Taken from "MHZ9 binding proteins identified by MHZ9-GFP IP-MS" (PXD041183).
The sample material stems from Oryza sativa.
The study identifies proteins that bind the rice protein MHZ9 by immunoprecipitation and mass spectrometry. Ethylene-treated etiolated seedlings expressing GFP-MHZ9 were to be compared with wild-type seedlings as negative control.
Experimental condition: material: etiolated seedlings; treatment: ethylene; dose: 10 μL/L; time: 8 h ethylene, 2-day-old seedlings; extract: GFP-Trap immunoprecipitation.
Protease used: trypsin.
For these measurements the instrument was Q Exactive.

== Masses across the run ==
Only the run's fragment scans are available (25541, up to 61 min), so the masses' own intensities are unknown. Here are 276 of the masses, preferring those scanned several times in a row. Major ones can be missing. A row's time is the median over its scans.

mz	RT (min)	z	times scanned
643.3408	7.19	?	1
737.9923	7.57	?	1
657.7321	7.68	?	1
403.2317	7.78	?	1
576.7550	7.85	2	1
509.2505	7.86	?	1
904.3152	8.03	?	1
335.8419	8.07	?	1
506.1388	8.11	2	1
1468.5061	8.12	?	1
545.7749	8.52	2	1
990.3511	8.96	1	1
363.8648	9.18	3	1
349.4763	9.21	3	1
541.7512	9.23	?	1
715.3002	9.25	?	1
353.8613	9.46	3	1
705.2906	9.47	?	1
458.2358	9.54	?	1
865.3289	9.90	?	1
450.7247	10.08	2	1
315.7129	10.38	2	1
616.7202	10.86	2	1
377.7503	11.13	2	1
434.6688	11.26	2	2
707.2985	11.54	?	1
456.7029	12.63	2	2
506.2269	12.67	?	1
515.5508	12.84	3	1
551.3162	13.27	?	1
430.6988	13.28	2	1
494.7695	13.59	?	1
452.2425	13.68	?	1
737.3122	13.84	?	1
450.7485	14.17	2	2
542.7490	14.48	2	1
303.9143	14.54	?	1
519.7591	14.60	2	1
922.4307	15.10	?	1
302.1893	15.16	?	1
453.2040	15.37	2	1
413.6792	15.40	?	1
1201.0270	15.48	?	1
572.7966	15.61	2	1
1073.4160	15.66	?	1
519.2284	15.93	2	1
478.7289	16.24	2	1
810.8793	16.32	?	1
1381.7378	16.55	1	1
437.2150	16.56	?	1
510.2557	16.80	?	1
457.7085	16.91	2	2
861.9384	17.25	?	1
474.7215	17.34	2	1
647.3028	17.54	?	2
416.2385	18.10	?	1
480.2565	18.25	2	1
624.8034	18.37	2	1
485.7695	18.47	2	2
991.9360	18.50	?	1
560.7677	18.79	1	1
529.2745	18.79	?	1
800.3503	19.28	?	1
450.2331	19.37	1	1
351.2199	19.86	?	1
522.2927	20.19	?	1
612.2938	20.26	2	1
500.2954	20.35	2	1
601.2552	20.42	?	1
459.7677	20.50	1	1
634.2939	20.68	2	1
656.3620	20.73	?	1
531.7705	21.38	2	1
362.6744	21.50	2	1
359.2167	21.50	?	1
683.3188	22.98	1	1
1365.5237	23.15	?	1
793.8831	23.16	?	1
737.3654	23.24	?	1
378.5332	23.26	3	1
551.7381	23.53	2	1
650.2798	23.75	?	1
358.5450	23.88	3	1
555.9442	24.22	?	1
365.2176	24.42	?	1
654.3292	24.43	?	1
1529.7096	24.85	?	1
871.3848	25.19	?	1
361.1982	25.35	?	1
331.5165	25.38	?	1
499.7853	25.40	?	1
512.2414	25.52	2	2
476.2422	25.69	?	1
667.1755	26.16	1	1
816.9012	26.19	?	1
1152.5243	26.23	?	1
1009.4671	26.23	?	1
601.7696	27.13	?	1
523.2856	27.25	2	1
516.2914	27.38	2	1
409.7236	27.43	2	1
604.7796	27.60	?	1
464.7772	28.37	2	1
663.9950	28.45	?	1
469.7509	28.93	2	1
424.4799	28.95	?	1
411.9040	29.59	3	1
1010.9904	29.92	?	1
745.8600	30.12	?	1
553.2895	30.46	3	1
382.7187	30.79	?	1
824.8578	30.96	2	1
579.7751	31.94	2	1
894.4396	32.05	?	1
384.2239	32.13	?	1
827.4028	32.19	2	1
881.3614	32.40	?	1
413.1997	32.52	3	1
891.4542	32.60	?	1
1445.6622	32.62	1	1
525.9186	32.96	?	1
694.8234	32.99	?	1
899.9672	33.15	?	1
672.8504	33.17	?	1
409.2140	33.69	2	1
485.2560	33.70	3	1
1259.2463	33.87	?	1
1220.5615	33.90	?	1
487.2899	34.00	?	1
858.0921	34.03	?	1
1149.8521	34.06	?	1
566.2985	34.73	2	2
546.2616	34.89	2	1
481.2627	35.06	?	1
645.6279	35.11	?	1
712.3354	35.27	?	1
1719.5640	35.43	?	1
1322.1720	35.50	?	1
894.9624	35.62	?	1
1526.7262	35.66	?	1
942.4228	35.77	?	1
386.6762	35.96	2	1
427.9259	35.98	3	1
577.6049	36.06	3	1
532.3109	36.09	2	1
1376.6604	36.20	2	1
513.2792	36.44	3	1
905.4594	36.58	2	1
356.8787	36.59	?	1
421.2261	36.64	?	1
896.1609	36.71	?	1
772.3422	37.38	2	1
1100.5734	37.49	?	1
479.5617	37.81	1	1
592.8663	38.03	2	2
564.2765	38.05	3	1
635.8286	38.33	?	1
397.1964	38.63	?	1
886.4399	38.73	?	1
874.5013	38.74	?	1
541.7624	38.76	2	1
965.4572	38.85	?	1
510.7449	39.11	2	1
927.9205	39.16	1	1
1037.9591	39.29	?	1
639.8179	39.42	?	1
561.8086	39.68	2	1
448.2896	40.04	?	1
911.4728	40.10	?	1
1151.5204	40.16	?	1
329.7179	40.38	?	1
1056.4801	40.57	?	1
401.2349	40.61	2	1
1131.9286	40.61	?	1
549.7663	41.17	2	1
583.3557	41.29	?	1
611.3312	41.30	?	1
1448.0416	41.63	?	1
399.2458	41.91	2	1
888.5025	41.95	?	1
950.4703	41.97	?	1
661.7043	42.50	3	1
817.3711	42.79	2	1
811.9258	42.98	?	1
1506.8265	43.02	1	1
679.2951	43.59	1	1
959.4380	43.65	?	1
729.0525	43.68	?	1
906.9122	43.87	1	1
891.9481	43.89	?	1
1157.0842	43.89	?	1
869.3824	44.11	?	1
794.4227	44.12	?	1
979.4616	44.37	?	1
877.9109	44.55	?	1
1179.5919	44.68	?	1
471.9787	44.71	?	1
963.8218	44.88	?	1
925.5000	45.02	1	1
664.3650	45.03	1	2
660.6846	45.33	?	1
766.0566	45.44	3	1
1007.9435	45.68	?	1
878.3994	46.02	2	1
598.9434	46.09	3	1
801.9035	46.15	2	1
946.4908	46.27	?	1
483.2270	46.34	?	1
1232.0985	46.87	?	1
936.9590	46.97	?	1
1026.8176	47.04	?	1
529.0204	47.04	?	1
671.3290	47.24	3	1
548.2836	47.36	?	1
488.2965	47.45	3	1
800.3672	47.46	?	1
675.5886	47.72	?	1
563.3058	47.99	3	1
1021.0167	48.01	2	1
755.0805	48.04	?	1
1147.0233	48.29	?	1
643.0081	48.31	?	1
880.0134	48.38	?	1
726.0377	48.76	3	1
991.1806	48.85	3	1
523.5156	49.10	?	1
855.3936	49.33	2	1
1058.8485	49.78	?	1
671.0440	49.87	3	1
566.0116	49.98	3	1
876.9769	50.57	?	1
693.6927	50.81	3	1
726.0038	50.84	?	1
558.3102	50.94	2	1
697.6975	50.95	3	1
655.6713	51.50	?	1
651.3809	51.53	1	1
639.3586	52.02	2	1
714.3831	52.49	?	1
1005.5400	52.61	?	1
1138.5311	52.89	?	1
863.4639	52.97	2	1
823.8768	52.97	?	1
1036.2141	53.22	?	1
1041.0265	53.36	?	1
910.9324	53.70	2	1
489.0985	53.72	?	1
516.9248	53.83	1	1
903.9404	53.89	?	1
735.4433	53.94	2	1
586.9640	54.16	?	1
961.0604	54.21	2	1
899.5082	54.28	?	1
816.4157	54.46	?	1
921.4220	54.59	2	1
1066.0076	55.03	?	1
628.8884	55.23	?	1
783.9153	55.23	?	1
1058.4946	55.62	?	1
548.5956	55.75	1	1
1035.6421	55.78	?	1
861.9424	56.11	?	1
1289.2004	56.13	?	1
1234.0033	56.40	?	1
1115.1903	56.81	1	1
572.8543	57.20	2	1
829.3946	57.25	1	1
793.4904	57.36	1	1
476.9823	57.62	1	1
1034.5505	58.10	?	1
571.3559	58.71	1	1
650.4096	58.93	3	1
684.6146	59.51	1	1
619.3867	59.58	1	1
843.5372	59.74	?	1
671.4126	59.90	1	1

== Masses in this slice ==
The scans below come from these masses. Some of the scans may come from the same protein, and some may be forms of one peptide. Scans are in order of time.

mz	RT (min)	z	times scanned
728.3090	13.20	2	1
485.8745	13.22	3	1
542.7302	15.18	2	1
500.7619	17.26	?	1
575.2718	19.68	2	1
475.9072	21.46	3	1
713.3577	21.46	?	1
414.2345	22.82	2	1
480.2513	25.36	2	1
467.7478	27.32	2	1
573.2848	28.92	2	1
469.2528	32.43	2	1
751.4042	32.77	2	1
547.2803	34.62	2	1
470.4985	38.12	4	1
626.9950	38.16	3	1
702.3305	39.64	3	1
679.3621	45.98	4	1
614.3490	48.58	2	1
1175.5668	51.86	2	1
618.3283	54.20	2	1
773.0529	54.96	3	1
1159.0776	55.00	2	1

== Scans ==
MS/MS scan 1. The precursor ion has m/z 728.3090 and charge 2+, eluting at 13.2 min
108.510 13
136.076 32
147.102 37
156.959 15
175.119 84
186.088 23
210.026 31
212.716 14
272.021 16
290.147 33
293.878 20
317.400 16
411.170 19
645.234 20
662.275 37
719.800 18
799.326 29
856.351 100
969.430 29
Assigned peaks:
* 856.351 = y8
* 175.119 = y1
* 662.275 = y6
* 290.147 = y2
* 799.326 = y7
* 969.430 = y9
* 186.088 = int. GQ
* 719.800 = prec-NH3++
Putative IDs:
* GEDGQLGHGDAEDR [90%]
Source protein: Os04g0435700 protein (Os04g0435700, Q7XRB6)

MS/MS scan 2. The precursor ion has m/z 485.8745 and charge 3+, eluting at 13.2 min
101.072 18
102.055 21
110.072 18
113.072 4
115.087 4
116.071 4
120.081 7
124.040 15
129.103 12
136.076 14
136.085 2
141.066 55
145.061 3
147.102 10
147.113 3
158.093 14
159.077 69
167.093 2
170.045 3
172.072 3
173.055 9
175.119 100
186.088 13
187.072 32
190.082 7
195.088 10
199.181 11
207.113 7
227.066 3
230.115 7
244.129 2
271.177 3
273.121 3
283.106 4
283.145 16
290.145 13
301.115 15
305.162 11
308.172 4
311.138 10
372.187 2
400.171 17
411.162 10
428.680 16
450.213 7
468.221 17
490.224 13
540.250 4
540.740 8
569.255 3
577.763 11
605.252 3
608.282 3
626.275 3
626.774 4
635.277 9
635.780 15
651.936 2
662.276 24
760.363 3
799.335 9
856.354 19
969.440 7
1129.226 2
The same neutral mass as scan 1, in a different charge state and at about the same time. Shared peaks include that scan's y1, y2, y6, y7, y8 and y9.
Assigned peaks:
* 175.119 = y1
* 159.077 = a2
* 187.072 = b2
* 662.276 = y6
* 102.055 = immonium E
* 856.354 = y8
* 101.072 = immonium Q
* 110.072 = immonium H
* 400.171 = y7++
* 428.680 = y8++
* 301.115 = int. DGQ
* 158.093 = y1-NH3
* 290.145 = y2
* 490.224 = y4
* 186.088 = int. GQ
* 577.763 = y11++
* 195.088 = int. GH
* 635.277 = y12++
* 799.335 = y7
* 173.055 = int. DG
* 540.740 = y10-NH3++
* 969.440 = y9
* 626.774 = y12-H2O++ iso1
* 308.172 = int. LGH
* 540.250 = y10-H2O++
* 626.275 = y12-H2O++
* 145.061 = int. DG-CO
* 273.121 = y2-NH3
* 605.252 = y5
* 569.255 = y11-NH3++
* 167.093 = int. GH-CO
Putative IDs:
* GEDGQLGHGDAEDR [99%]
Source protein: Os04g0435700 protein (Os04g0435700, Q7XRB6)

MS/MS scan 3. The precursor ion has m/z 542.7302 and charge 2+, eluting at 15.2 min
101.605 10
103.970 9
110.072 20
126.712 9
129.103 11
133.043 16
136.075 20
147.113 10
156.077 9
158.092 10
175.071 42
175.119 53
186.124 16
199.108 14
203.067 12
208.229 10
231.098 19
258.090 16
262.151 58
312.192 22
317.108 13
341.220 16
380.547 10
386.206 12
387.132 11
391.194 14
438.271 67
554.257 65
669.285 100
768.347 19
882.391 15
Assigned peaks:
* 669.285 = y5
* 554.257 = y4
* 262.151 = y2
* 175.119 = y1
* 175.071 = a2
* 136.075 = immonium Y
* 768.347 = y6
* 882.391 = y7
* 391.194 = y3
* 317.108 = b3
* 203.067 = b2
* 158.092 = y1-NH3
Putative IDs:
* DSNVDYESR [99%]
Source protein: N-acyl-aliphatic-L-amino acid amidohydrolase (P0711H09.5, Q6Z8P2)

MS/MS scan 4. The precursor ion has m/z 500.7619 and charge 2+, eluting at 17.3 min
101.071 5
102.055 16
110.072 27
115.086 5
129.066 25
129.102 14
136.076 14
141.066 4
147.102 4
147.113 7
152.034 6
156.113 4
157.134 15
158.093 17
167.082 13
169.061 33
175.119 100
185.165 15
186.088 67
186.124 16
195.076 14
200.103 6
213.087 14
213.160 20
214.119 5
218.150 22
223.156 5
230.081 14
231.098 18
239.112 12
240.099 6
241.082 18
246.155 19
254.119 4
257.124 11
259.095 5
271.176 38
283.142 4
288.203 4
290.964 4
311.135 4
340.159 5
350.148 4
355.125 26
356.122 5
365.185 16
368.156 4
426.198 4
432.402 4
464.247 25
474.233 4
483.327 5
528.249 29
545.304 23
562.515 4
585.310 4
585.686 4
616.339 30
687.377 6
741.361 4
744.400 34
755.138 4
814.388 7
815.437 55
Assigned peaks:
* 175.119 = y1
* 186.088 = b2
* 815.437 = y9
* 744.400 = y8
* 169.061 = b2-NH3
* 616.339 = y6
* 129.066 = int. AG
* 545.304 = y5
* 246.155 = y2
* 158.093 = a2
* 102.055 = immonium E
* 239.112 = b3-H2O
* 257.124 = b3
* 687.377 = y7
* 200.103 = int. QA
* 240.099 = b3-NH3
* 101.071 = immonium Q
* 368.156 = b5-NH3
Putative IDs:
* GQAGAAGLEAR [99%]
Source protein: N-acyl-aliphatic-L-amino acid amidohydrolase (P0711H09.5, Q6Z8P2)

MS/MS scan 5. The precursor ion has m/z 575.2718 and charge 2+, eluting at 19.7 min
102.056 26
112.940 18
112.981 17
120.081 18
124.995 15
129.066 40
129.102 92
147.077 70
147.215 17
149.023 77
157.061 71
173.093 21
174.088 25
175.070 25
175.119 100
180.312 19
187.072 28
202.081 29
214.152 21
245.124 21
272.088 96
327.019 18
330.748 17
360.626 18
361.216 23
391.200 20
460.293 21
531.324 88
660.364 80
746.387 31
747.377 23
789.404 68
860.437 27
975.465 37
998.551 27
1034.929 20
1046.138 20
Assigned peaks:
* 175.119 = y1
* 272.088 = b3-H2O
* 531.324 = y5
* 660.364 = y6
* 157.061 = b2-H2O
* 147.077 = a2
* 789.404 = y7
* 975.465 = y9
* 187.072 = int. DA
* 860.437 = y8
* 102.056 = immonium E
* 175.070 = b2
* 361.216 = y3
* 460.293 = y4
* 245.124 = y2-NH3
Putative IDs:
* SSDAEEAVVSR [99%]
Source protein: N-acyl-aliphatic-L-amino acid amidohydrolase (P0711H09.5, Q6Z8P2)

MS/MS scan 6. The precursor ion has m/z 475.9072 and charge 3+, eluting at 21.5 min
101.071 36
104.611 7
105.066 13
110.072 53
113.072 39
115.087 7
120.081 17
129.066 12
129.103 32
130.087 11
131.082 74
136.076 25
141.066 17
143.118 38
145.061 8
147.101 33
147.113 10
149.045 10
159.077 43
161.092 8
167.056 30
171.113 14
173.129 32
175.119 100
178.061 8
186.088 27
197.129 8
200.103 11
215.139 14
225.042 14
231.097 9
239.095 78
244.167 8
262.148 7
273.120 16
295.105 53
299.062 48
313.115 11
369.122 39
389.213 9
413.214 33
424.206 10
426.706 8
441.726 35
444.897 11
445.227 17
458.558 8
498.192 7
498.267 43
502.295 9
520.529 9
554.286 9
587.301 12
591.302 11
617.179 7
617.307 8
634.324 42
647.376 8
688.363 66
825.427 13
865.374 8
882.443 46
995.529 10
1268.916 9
Assigned peaks:
* 175.119 = y1
* 131.082 = a2
* 688.363 = y6
* 110.072 = immonium H
* 882.443 = y8
* 159.077 = b2
* 498.267 = y9++
* 634.324 = y12++
* 143.118 = int. LG-CO
* 101.071 = immonium Q
* 441.726 = y8++
* 413.214 = y7++
* 186.088 = int. GQ
* 141.066 = b2-H2O
* 273.120 = y2-NH3
* 171.113 = int. LG
* 825.427 = y7
* 995.529 = y9
* 502.295 = y4
* 389.213 = y3
* 145.061 = int. SG
Putative IDs:
* GTSGQLGHGEIVDR [99%]
Source protein: Os04g0435700 protein (Os04g0435700, Q7XRB6)

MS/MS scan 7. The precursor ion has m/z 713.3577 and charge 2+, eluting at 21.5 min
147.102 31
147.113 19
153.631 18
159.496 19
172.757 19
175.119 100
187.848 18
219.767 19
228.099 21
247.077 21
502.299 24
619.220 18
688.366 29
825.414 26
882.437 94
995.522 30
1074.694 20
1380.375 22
Same neutral mass as scan 6, in a different charge state and at about the same time. Shared peaks include scan 6's y1, y4, y6, y7, y8 and y9.
Assigned peaks:
* 175.119 = y1
* 882.437 = y8
* 995.522 = y9
* 688.366 = y6
* 825.414 = y7
* 502.299 = y4
* 228.099 = b3-H2O
Putative IDs:
* GTSGQLGHGEIVDR [90%]
Source protein: Os04g0435700 protein (Os04g0435700, Q7XRB6)

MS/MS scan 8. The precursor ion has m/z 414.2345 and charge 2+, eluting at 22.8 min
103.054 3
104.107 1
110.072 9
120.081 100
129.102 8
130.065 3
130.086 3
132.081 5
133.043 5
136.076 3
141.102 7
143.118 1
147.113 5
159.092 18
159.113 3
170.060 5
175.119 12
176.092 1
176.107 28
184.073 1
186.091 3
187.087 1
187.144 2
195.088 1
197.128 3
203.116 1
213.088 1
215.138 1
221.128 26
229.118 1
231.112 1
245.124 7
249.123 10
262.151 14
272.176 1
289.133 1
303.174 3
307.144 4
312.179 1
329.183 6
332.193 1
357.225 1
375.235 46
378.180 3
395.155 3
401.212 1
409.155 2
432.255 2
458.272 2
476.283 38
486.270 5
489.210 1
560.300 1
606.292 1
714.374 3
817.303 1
Assigned peaks:
* 129.102 = y1-H2O
* 329.183 = y6++
* 147.113 = y1
* 714.374 = y7
* 130.086 = y1-NH3
* 143.118 = a2
* 332.193 = y3
* 560.300 = y5
Putative IDs:
* LGPDIANK [85%]
* something unlisted [15%]
Source protein: Protein farnesyltransferase/geranylgeranyltransferase type-1 subunit alpha (Os09g0514400, A0A0P0XQI9)

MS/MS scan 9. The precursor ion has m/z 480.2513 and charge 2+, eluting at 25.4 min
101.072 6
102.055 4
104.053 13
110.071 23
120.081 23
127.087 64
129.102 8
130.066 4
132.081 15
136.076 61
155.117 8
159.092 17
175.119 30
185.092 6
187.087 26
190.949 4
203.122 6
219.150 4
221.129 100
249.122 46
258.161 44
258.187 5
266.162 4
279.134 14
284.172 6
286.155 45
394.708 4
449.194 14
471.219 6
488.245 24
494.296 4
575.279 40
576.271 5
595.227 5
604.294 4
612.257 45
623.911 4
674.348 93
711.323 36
Assigned peaks:
* 674.348 = y6
* 286.155 = b2
* 258.161 = a2
* 575.279 = y5
* 175.119 = y1
* 488.245 = y4
* 159.092 = immonium W
* 279.134 = y5-H2O++
* 471.219 = y4-NH3
* 102.055 = immonium E
Putative IDs:
* VWVSPSER [98%]
Source protein: Os04g0435700 protein (Os04g0435700, Q7XRB6)

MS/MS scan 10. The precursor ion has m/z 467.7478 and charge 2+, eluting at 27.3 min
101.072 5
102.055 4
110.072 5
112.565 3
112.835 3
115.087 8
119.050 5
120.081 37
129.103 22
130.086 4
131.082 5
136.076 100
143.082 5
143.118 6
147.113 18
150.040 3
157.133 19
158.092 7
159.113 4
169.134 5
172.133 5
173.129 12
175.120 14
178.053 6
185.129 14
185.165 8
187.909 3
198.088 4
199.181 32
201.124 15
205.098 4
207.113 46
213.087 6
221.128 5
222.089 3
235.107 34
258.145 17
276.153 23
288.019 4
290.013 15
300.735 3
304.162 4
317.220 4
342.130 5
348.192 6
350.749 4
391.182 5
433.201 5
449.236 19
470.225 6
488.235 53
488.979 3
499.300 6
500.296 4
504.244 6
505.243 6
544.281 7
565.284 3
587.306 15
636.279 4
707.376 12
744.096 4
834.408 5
Assigned peaks:
* 136.076 = immonium Y
* 488.235 = y4
* 207.113 = a2
* 235.107 = b2
* 276.153 = y2
* 129.103 = y1-H2O
* 157.133 = int. AI-CO
* 147.113 = y1
* 258.145 = y2-H2O
* 587.306 = y5
* 185.129 = int. AI
* 470.225 = y4-H2O
* 348.192 = b3
* 213.087 = int. PD
* 342.130 = int. PDE
* 391.182 = y3
* 130.086 = y1-NH3
* 102.055 = immonium E
Putative IDs:
* YAIVPDEK [99%]
Source protein: Os04g0435700 protein (Os04g0435700, Q7XRB6)

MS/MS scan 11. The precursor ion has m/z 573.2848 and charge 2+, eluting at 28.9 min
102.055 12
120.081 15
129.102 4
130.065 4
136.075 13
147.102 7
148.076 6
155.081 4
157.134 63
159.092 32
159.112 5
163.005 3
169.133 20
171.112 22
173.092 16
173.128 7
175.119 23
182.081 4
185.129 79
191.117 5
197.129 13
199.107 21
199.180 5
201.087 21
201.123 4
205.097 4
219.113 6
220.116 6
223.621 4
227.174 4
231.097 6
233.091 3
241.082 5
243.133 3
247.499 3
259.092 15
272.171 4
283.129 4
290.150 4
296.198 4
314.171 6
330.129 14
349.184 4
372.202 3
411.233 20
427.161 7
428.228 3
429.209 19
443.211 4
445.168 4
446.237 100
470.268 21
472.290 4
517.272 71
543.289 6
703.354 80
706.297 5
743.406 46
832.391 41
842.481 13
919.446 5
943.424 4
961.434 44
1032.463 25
Assigned peaks:
* 446.237 = y4
* 703.354 = y6
* 185.129 = b2
* 517.272 = y5
* 157.134 = a2
* 961.434 = y8
* 832.391 = y7
* 159.092 = immonium W
* 1032.463 = y9
* 175.119 = y1
* 201.087 = int. AE
* 429.209 = y4-NH3
* 173.092 = int. AE-CO
* 259.092 = int. EE
* 330.129 = int. AEE
* 102.055 = immonium E
* 314.171 = b3
* 231.097 = int. EE-CO
* 241.082 = int. EE-H2O
* 943.424 = y8-H2O
* 349.184 = y3
* 443.211 = b4
* 428.228 = y4-H2O
Putative IDs:
* LAEEWAPSSR [99%]
Source protein: N-acyl-aliphatic-L-amino acid amidohydrolase (P0711H09.5, Q6Z8P2)

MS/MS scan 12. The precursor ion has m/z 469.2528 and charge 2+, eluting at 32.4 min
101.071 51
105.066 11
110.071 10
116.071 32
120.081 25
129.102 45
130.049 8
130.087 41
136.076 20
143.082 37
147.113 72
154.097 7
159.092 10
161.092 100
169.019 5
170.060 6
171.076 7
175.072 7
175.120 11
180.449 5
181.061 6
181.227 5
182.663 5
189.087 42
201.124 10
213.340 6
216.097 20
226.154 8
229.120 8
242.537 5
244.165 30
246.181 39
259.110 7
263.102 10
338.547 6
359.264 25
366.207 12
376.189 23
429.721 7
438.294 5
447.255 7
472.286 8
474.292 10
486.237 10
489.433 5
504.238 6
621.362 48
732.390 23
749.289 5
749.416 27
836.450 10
Assigned peaks:
* 161.092 = a2
* 147.113 = y1
* 101.071 = immonium Q
* 621.362 = y5
* 129.102 = y1-H2O
* 189.087 = b2
* 130.087 = y1-NH3
* 246.181 = y2
* 749.416 = y6
* 120.081 = immonium F
* 359.264 = y3
* 732.390 = y6-NH3
* 376.189 = int. FDL
* 216.097 = int. SQ
* 366.207 = y6-H2O++
* 201.124 = int. DL-CO
* 263.102 = int. FD
* 836.450 = y7
* 474.292 = y4
* 229.120 = int. DL
* 171.076 = b2-H2O
Putative IDs:
* TSQFDLVK [99%]
Source protein: N-acyl-aliphatic-L-amino acid amidohydrolase (P0711H09.5, Q6Z8P2)

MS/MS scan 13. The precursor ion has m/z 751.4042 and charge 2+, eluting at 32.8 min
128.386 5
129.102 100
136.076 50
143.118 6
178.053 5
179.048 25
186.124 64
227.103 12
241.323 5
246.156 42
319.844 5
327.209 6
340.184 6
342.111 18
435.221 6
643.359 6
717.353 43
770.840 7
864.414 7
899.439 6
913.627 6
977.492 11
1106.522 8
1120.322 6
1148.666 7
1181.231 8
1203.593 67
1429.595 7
Assigned peaks:
* 1203.593 = y11
* 717.353 = y7
* 246.156 = y2
* 977.492 = y9
* 1106.522 = y10
* 864.414 = y8
* 340.184 = int. PEI
* 143.118 = a2
Putative IDs:
* LGKPEIFPASTDAR [90%]
Source protein: N-acyl-aliphatic-L-amino acid amidohydrolase (P0711H09.5, Q6Z8P2)

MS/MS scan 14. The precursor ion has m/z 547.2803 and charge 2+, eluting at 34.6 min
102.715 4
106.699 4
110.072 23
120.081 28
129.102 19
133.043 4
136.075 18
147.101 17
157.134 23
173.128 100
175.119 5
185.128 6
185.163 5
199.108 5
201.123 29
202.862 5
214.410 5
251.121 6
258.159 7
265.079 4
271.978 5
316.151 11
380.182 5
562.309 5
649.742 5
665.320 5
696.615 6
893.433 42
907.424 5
Assigned peaks: no assignments
Putative IDs: no peptide assigned

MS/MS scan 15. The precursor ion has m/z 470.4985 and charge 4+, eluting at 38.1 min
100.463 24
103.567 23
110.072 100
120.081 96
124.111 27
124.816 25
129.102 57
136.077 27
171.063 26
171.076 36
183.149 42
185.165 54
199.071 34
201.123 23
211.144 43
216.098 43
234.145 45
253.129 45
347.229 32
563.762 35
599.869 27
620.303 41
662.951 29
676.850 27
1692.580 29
Assigned peaks:
* 110.072 = immonium H
* 120.081 = immonium F
* 129.102 = y1-H2O
* 234.145 = y2
* 211.144 = int. PI
* 216.098 = b2
* 183.149 = int. PI-CO
* 620.303 = y10++
* 563.762 = y9++
* 199.071 = b2-NH3
* 347.229 = y3
* 676.850 = y11++
* 201.123 = int. LS
Putative IDs:
* TNTPILLHDHNEFLSK [90%]
Source protein: N-acyl-aliphatic-L-amino acid amidohydrolase (P0711H09.5, Q6Z8P2)

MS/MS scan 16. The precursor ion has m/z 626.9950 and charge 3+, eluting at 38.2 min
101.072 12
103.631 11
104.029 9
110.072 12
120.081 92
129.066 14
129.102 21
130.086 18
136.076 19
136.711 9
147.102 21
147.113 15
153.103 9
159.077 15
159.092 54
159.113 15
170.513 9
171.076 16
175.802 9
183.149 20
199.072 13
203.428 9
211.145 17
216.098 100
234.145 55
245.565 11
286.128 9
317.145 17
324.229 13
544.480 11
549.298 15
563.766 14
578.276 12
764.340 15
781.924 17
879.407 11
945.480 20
Same neutral mass as scan 15, at another charge and at about the same time. The peaks in common include that scan's b2, y2 and y9++.
Assigned peaks:
* 216.098 = b2
* 120.081 = immonium F
* 234.145 = y2
* 129.102 = y1-H2O
* 183.149 = int. PI-CO
* 130.086 = y1-NH3
* 781.924 = y13++
* 211.145 = int. PI
* 317.145 = b3
* 147.113 = y1
* 563.766 = y9++
* 324.229 = int. PIL
* 199.072 = b2-NH3
* 110.072 = immonium H
Putative IDs:
* TNTPILLHDHNEFLSK [90%]
Source protein: N-acyl-aliphatic-L-amino acid amidohydrolase (P0711H09.5, Q6Z8P2)

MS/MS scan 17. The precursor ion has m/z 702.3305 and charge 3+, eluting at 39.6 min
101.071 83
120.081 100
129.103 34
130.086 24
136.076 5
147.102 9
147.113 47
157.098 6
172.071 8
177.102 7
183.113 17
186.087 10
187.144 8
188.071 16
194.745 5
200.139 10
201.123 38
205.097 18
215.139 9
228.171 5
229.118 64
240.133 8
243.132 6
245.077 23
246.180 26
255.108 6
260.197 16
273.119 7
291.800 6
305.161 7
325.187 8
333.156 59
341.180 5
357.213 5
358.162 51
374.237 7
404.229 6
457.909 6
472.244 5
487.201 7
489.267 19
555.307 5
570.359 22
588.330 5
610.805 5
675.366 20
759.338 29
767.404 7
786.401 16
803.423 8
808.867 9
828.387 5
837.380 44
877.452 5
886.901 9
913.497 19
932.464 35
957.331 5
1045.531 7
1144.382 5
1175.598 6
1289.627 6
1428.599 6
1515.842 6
Assigned peaks:
* 120.081 = immonium F
* 101.071 = immonium Q
* 333.156 = b3
* 147.113 = y1
* 837.380 = y15++
* 129.103 = y1-H2O
* 759.338 = y13++
* 246.180 = y2
* 130.086 = y1-NH3
* 570.359 = y5
* 205.097 = b2
* 886.901 = y16++
* 808.867 = y14++
* 325.187 = int. PVQ
* 374.237 = y3
* 177.102 = a2
* 305.161 = a3
* 877.452 = y7
* 828.387 = y15-H2O++
* 228.171 = y2-H2O
* 357.213 = y3-NH3
Putative IDs:
* FGQVGVGDTDDHC(+57.02)FPVQVK [99%]
Source protein: Os04g0435700 protein (Os04g0435700, Q7XRB6)
Probably co-isolated: IDELEQSVNDLK (2+, m/z 701.86): b2 229.118, y2 260.197, b3 358.162, y4 489.267, y5 588.330, y6 675.366, y7 803.423, y8 932.464

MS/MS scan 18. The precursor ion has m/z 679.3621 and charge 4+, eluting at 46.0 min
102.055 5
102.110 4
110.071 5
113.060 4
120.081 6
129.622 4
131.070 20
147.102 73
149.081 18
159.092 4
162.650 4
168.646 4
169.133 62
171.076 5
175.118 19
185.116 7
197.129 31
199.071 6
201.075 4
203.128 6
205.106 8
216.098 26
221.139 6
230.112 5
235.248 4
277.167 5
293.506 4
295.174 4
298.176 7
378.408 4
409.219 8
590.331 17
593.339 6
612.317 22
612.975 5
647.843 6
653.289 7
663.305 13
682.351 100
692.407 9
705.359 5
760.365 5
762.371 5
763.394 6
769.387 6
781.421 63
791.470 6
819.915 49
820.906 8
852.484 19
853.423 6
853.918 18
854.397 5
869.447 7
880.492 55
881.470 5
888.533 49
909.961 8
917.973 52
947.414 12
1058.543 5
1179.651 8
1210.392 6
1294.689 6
Assigned peaks:
* 682.351 = b6
* 781.421 = b7
* 169.133 = int. VP-CO
* 880.492 = b8
* 917.973 = y17++
* 819.915 = y15++
* 888.533 = y8
* 197.129 = int. VP
* 612.317 = y17+++
* 175.118 = y1
* 590.331 = y11++
* 692.407 = y6
* 409.219 = y3
* 1179.651 = y11
* 298.176 = int. PVT
* 869.447 = y16++
* 769.387 = y14++
* 647.843 = y12++
* 1294.689 = y12
* 593.339 = y5
* 791.470 = y7
* 705.359 = y13++
* 102.055 = immonium E
* 110.071 = immonium H
* 230.112 = int. TQ
Putative IDs:
* RPELADVVPVTQDDGPHPVVAIAYR [99%]
Source protein: Protein farnesyltransferase/geranylgeranyltransferase type-1 subunit alpha (Os09g0514400, A0A0P0XQI9)

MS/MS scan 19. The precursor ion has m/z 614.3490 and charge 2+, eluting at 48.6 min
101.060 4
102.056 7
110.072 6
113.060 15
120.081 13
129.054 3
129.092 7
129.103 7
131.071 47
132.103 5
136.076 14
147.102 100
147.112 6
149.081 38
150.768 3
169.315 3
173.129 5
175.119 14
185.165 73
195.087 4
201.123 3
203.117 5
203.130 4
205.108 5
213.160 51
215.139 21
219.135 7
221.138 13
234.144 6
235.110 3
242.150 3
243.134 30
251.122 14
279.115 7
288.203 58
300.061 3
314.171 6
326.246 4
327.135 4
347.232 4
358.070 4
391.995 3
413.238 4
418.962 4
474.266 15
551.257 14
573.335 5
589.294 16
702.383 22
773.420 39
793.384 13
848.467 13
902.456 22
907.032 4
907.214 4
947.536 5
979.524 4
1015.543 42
Assigned peaks:
* 185.165 = a2
* 288.203 = y2
* 213.160 = b2
* 1015.543 = y9
* 773.420 = y7
* 243.134 = int. LE
* 702.383 = y6
* 902.456 = y8
* 215.139 = int. LE-CO
* 589.294 = y5
* 474.266 = y4
* 175.119 = y1
* 102.056 = immonium E
* 314.171 = int. LEA
* 326.246 = b3
* 413.238 = int. VLEA
Putative IDs:
* LVLEALDADLR [99%]
Source protein: Protein farnesyltransferase/geranylgeranyltransferase type-1 subunit alpha (Os09g0514400, A0A0P0XQI9)

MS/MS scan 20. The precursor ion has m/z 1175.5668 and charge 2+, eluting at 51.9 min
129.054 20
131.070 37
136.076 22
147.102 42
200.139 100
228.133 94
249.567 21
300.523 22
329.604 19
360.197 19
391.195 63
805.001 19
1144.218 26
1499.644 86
Assigned peaks:
* 200.139 = a2
* 228.133 = b2
* 1499.644 = y14
* 391.195 = b3
* 136.076 = immonium Y
Putative IDs:
* NIYLTFVPDEEIGGHEGIEAF [60%]
* something unlisted [40%]
Source protein: N-acyl-aliphatic-L-amino acid amidohydrolase (P0711H09.5, Q6Z8P2), if the peptide is right

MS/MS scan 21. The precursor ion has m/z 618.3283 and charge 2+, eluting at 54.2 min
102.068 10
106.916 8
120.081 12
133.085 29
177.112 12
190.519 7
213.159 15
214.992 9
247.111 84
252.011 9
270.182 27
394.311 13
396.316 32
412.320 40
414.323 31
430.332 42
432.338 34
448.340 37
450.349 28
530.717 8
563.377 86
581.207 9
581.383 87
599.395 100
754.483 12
Assigned peaks:
* 247.111 = y2
* 270.182 = b3
* 213.159 = b2
* 120.081 = immonium F
Putative IDs:
* VLGIPAFGFSPM [60%]
* something unlisted [40%]
Source protein: N-acyl-aliphatic-L-amino acid amidohydrolase (P0711H09.5, Q6Z8P2), if the peptide is right

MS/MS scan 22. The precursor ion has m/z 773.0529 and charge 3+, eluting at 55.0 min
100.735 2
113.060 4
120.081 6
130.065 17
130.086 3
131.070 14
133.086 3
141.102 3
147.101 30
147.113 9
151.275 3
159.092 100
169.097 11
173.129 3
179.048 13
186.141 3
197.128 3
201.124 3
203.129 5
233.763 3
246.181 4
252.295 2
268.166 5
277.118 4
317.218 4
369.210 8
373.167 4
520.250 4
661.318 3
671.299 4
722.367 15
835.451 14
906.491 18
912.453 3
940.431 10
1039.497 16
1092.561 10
Assigned peaks:
* 159.092 = immonium W
* 906.491 = y8
* 1039.497 = b11
* 722.367 = y6
* 835.451 = y7
* 169.097 = b2
* 1092.561 = y9
* 940.431 = b10
* 147.113 = y1
* 369.210 = b4
* 120.081 = immonium F
* 268.166 = b3
* 317.218 = y3
* 277.118 = int. FE
* 373.167 = int. WW
* 246.181 = y2
* 201.124 = int. VT
* 130.086 = y1-NH3
* 141.102 = a2
* 173.129 = int. VT-CO
Putative IDs:
* PAVTPADSSNVWWALFEEAVK [99%]
Source protein: N-acyl-aliphatic-L-amino acid amidohydrolase (P0711H09.5, Q6Z8P2)

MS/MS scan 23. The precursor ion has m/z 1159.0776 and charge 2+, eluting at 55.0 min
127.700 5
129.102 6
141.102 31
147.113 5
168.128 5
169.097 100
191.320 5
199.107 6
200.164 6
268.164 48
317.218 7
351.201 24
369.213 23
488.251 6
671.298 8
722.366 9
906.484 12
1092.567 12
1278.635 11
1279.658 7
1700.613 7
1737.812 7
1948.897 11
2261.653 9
Same neutral mass as scan 22, at another charge and at about the same time. The peaks in common include scan 22's b2, b3, b4, y1, y3, y6, y8 and y9.
Assigned peaks:
* 169.097 = b2
* 268.164 = b3
* 141.102 = a2
* 351.201 = b4-H2O
* 369.213 = b4
* 906.484 = y8
* 1092.567 = y9
* 1278.635 = y10
* 722.366 = y6
* 317.218 = y3
* 129.102 = y1-H2O
* 199.107 = int. TP
* 147.113 = y1
Putative IDs:
* PAVTPADSSNVWWALFEEAVK [90%]
Source protein: N-acyl-aliphatic-L-amino acid amidohydrolase (P0711H09.5, Q6Z8P2)

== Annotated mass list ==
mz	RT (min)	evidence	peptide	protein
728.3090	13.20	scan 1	GEDGQLGHGDAEDR	Os04g0435700 protein (Q7XRB6)
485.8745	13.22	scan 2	GEDGQLGHGDAEDR	Os04g0435700 protein (Q7XRB6)
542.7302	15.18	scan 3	DSNVDYESR	N-acyl-aliphatic-L-amino acid amidohydrolase (Q6Z8P2)
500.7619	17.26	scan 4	GQAGAAGLEAR	N-acyl-aliphatic-L-amino acid amidohydrolase (Q6Z8P2)
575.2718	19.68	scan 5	SSDAEEAVVSR	N-acyl-aliphatic-L-amino acid amidohydrolase (Q6Z8P2)
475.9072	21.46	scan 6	GTSGQLGHGEIVDR	Os04g0435700 protein (Q7XRB6)
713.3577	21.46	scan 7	GTSGQLGHGEIVDR	Os04g0435700 protein (Q7XRB6)
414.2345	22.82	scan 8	LGPDIANK	Protein farnesyltransferase/geranylgeranyltransferase type-1 subunit alpha (A0A0P0XQI9)
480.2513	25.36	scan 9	VWVSPSER	Os04g0435700 protein (Q7XRB6)
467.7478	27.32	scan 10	YAIVPDEK	Os04g0435700 protein (Q7XRB6)
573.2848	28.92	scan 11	LAEEWAPSSR	N-acyl-aliphatic-L-amino acid amidohydrolase (Q6Z8P2)
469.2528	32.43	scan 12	TSQFDLVK	N-acyl-aliphatic-L-amino acid amidohydrolase (Q6Z8P2)
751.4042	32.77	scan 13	LGKPEIFPASTDAR	N-acyl-aliphatic-L-amino acid amidohydrolase (Q6Z8P2)
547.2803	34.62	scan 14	unknown	-
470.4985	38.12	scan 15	TNTPILLHDHNEFLSK	N-acyl-aliphatic-L-amino acid amidohydrolase (Q6Z8P2)
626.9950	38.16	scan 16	TNTPILLHDHNEFLSK	N-acyl-aliphatic-L-amino acid amidohydrolase (Q6Z8P2)
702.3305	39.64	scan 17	FGQVGVGDTDDHC(+57.02)FPVQVK	Os04g0435700 protein (Q7XRB6)
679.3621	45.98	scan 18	RPELADVVPVTQDDGPHPVVAIAYR	Protein farnesyltransferase/geranylgeranyltransferase type-1 subunit alpha (A0A0P0XQI9)
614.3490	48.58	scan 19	LVLEALDADLR	Protein farnesyltransferase/geranylgeranyltransferase type-1 subunit alpha (A0A0P0XQI9)
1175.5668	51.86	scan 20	NIYLTFVPDEEIGGHEGIEAF (uncertain)	N-acyl-aliphatic-L-amino acid amidohydrolase (Q6Z8P2), if the peptide is right
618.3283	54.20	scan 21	VLGIPAFGFSPM (uncertain)	N-acyl-aliphatic-L-amino acid amidohydrolase (Q6Z8P2), if the peptide is right
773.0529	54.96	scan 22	PAVTPADSSNVWWALFEEAVK	N-acyl-aliphatic-L-amino acid amidohydrolase (Q6Z8P2)
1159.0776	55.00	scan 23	PAVTPADSSNVWWALFEEAVK	N-acyl-aliphatic-L-amino acid amidohydrolase (Q6Z8P2)

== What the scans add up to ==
- Scans 1, 2, 6, 7, 9, 10 and 17: 5 peptides of Os04g0435700 protein (Os04g0435700, Q7XRB6). These scans cover residues 49-62, 314-332, 364-377 and 408-423 of its 453 residues.
- Scans 3, 4, 5, 11, 12, 13, 15, 16, 22 and 23: 8 peptides of N-acyl-aliphatic-L-amino acid amidohydrolase (P0711H09.5, Q6Z8P2). These scans cover residues 35-45, 70-80, 261-268, 325-334, 353-373, 379-392, 408-423 and 445-453 of its 456 residues. Scans 20 and 21 may belong here too.
- Scans 8, 18 and 19: 3 peptides of Protein farnesyltransferase/geranylgeranyltransferase type-1 subunit alpha (Os09g0514400, A0A0P0XQI9). These scans cover residues 21-45, 91-101 and 131-138 of its 339 residues.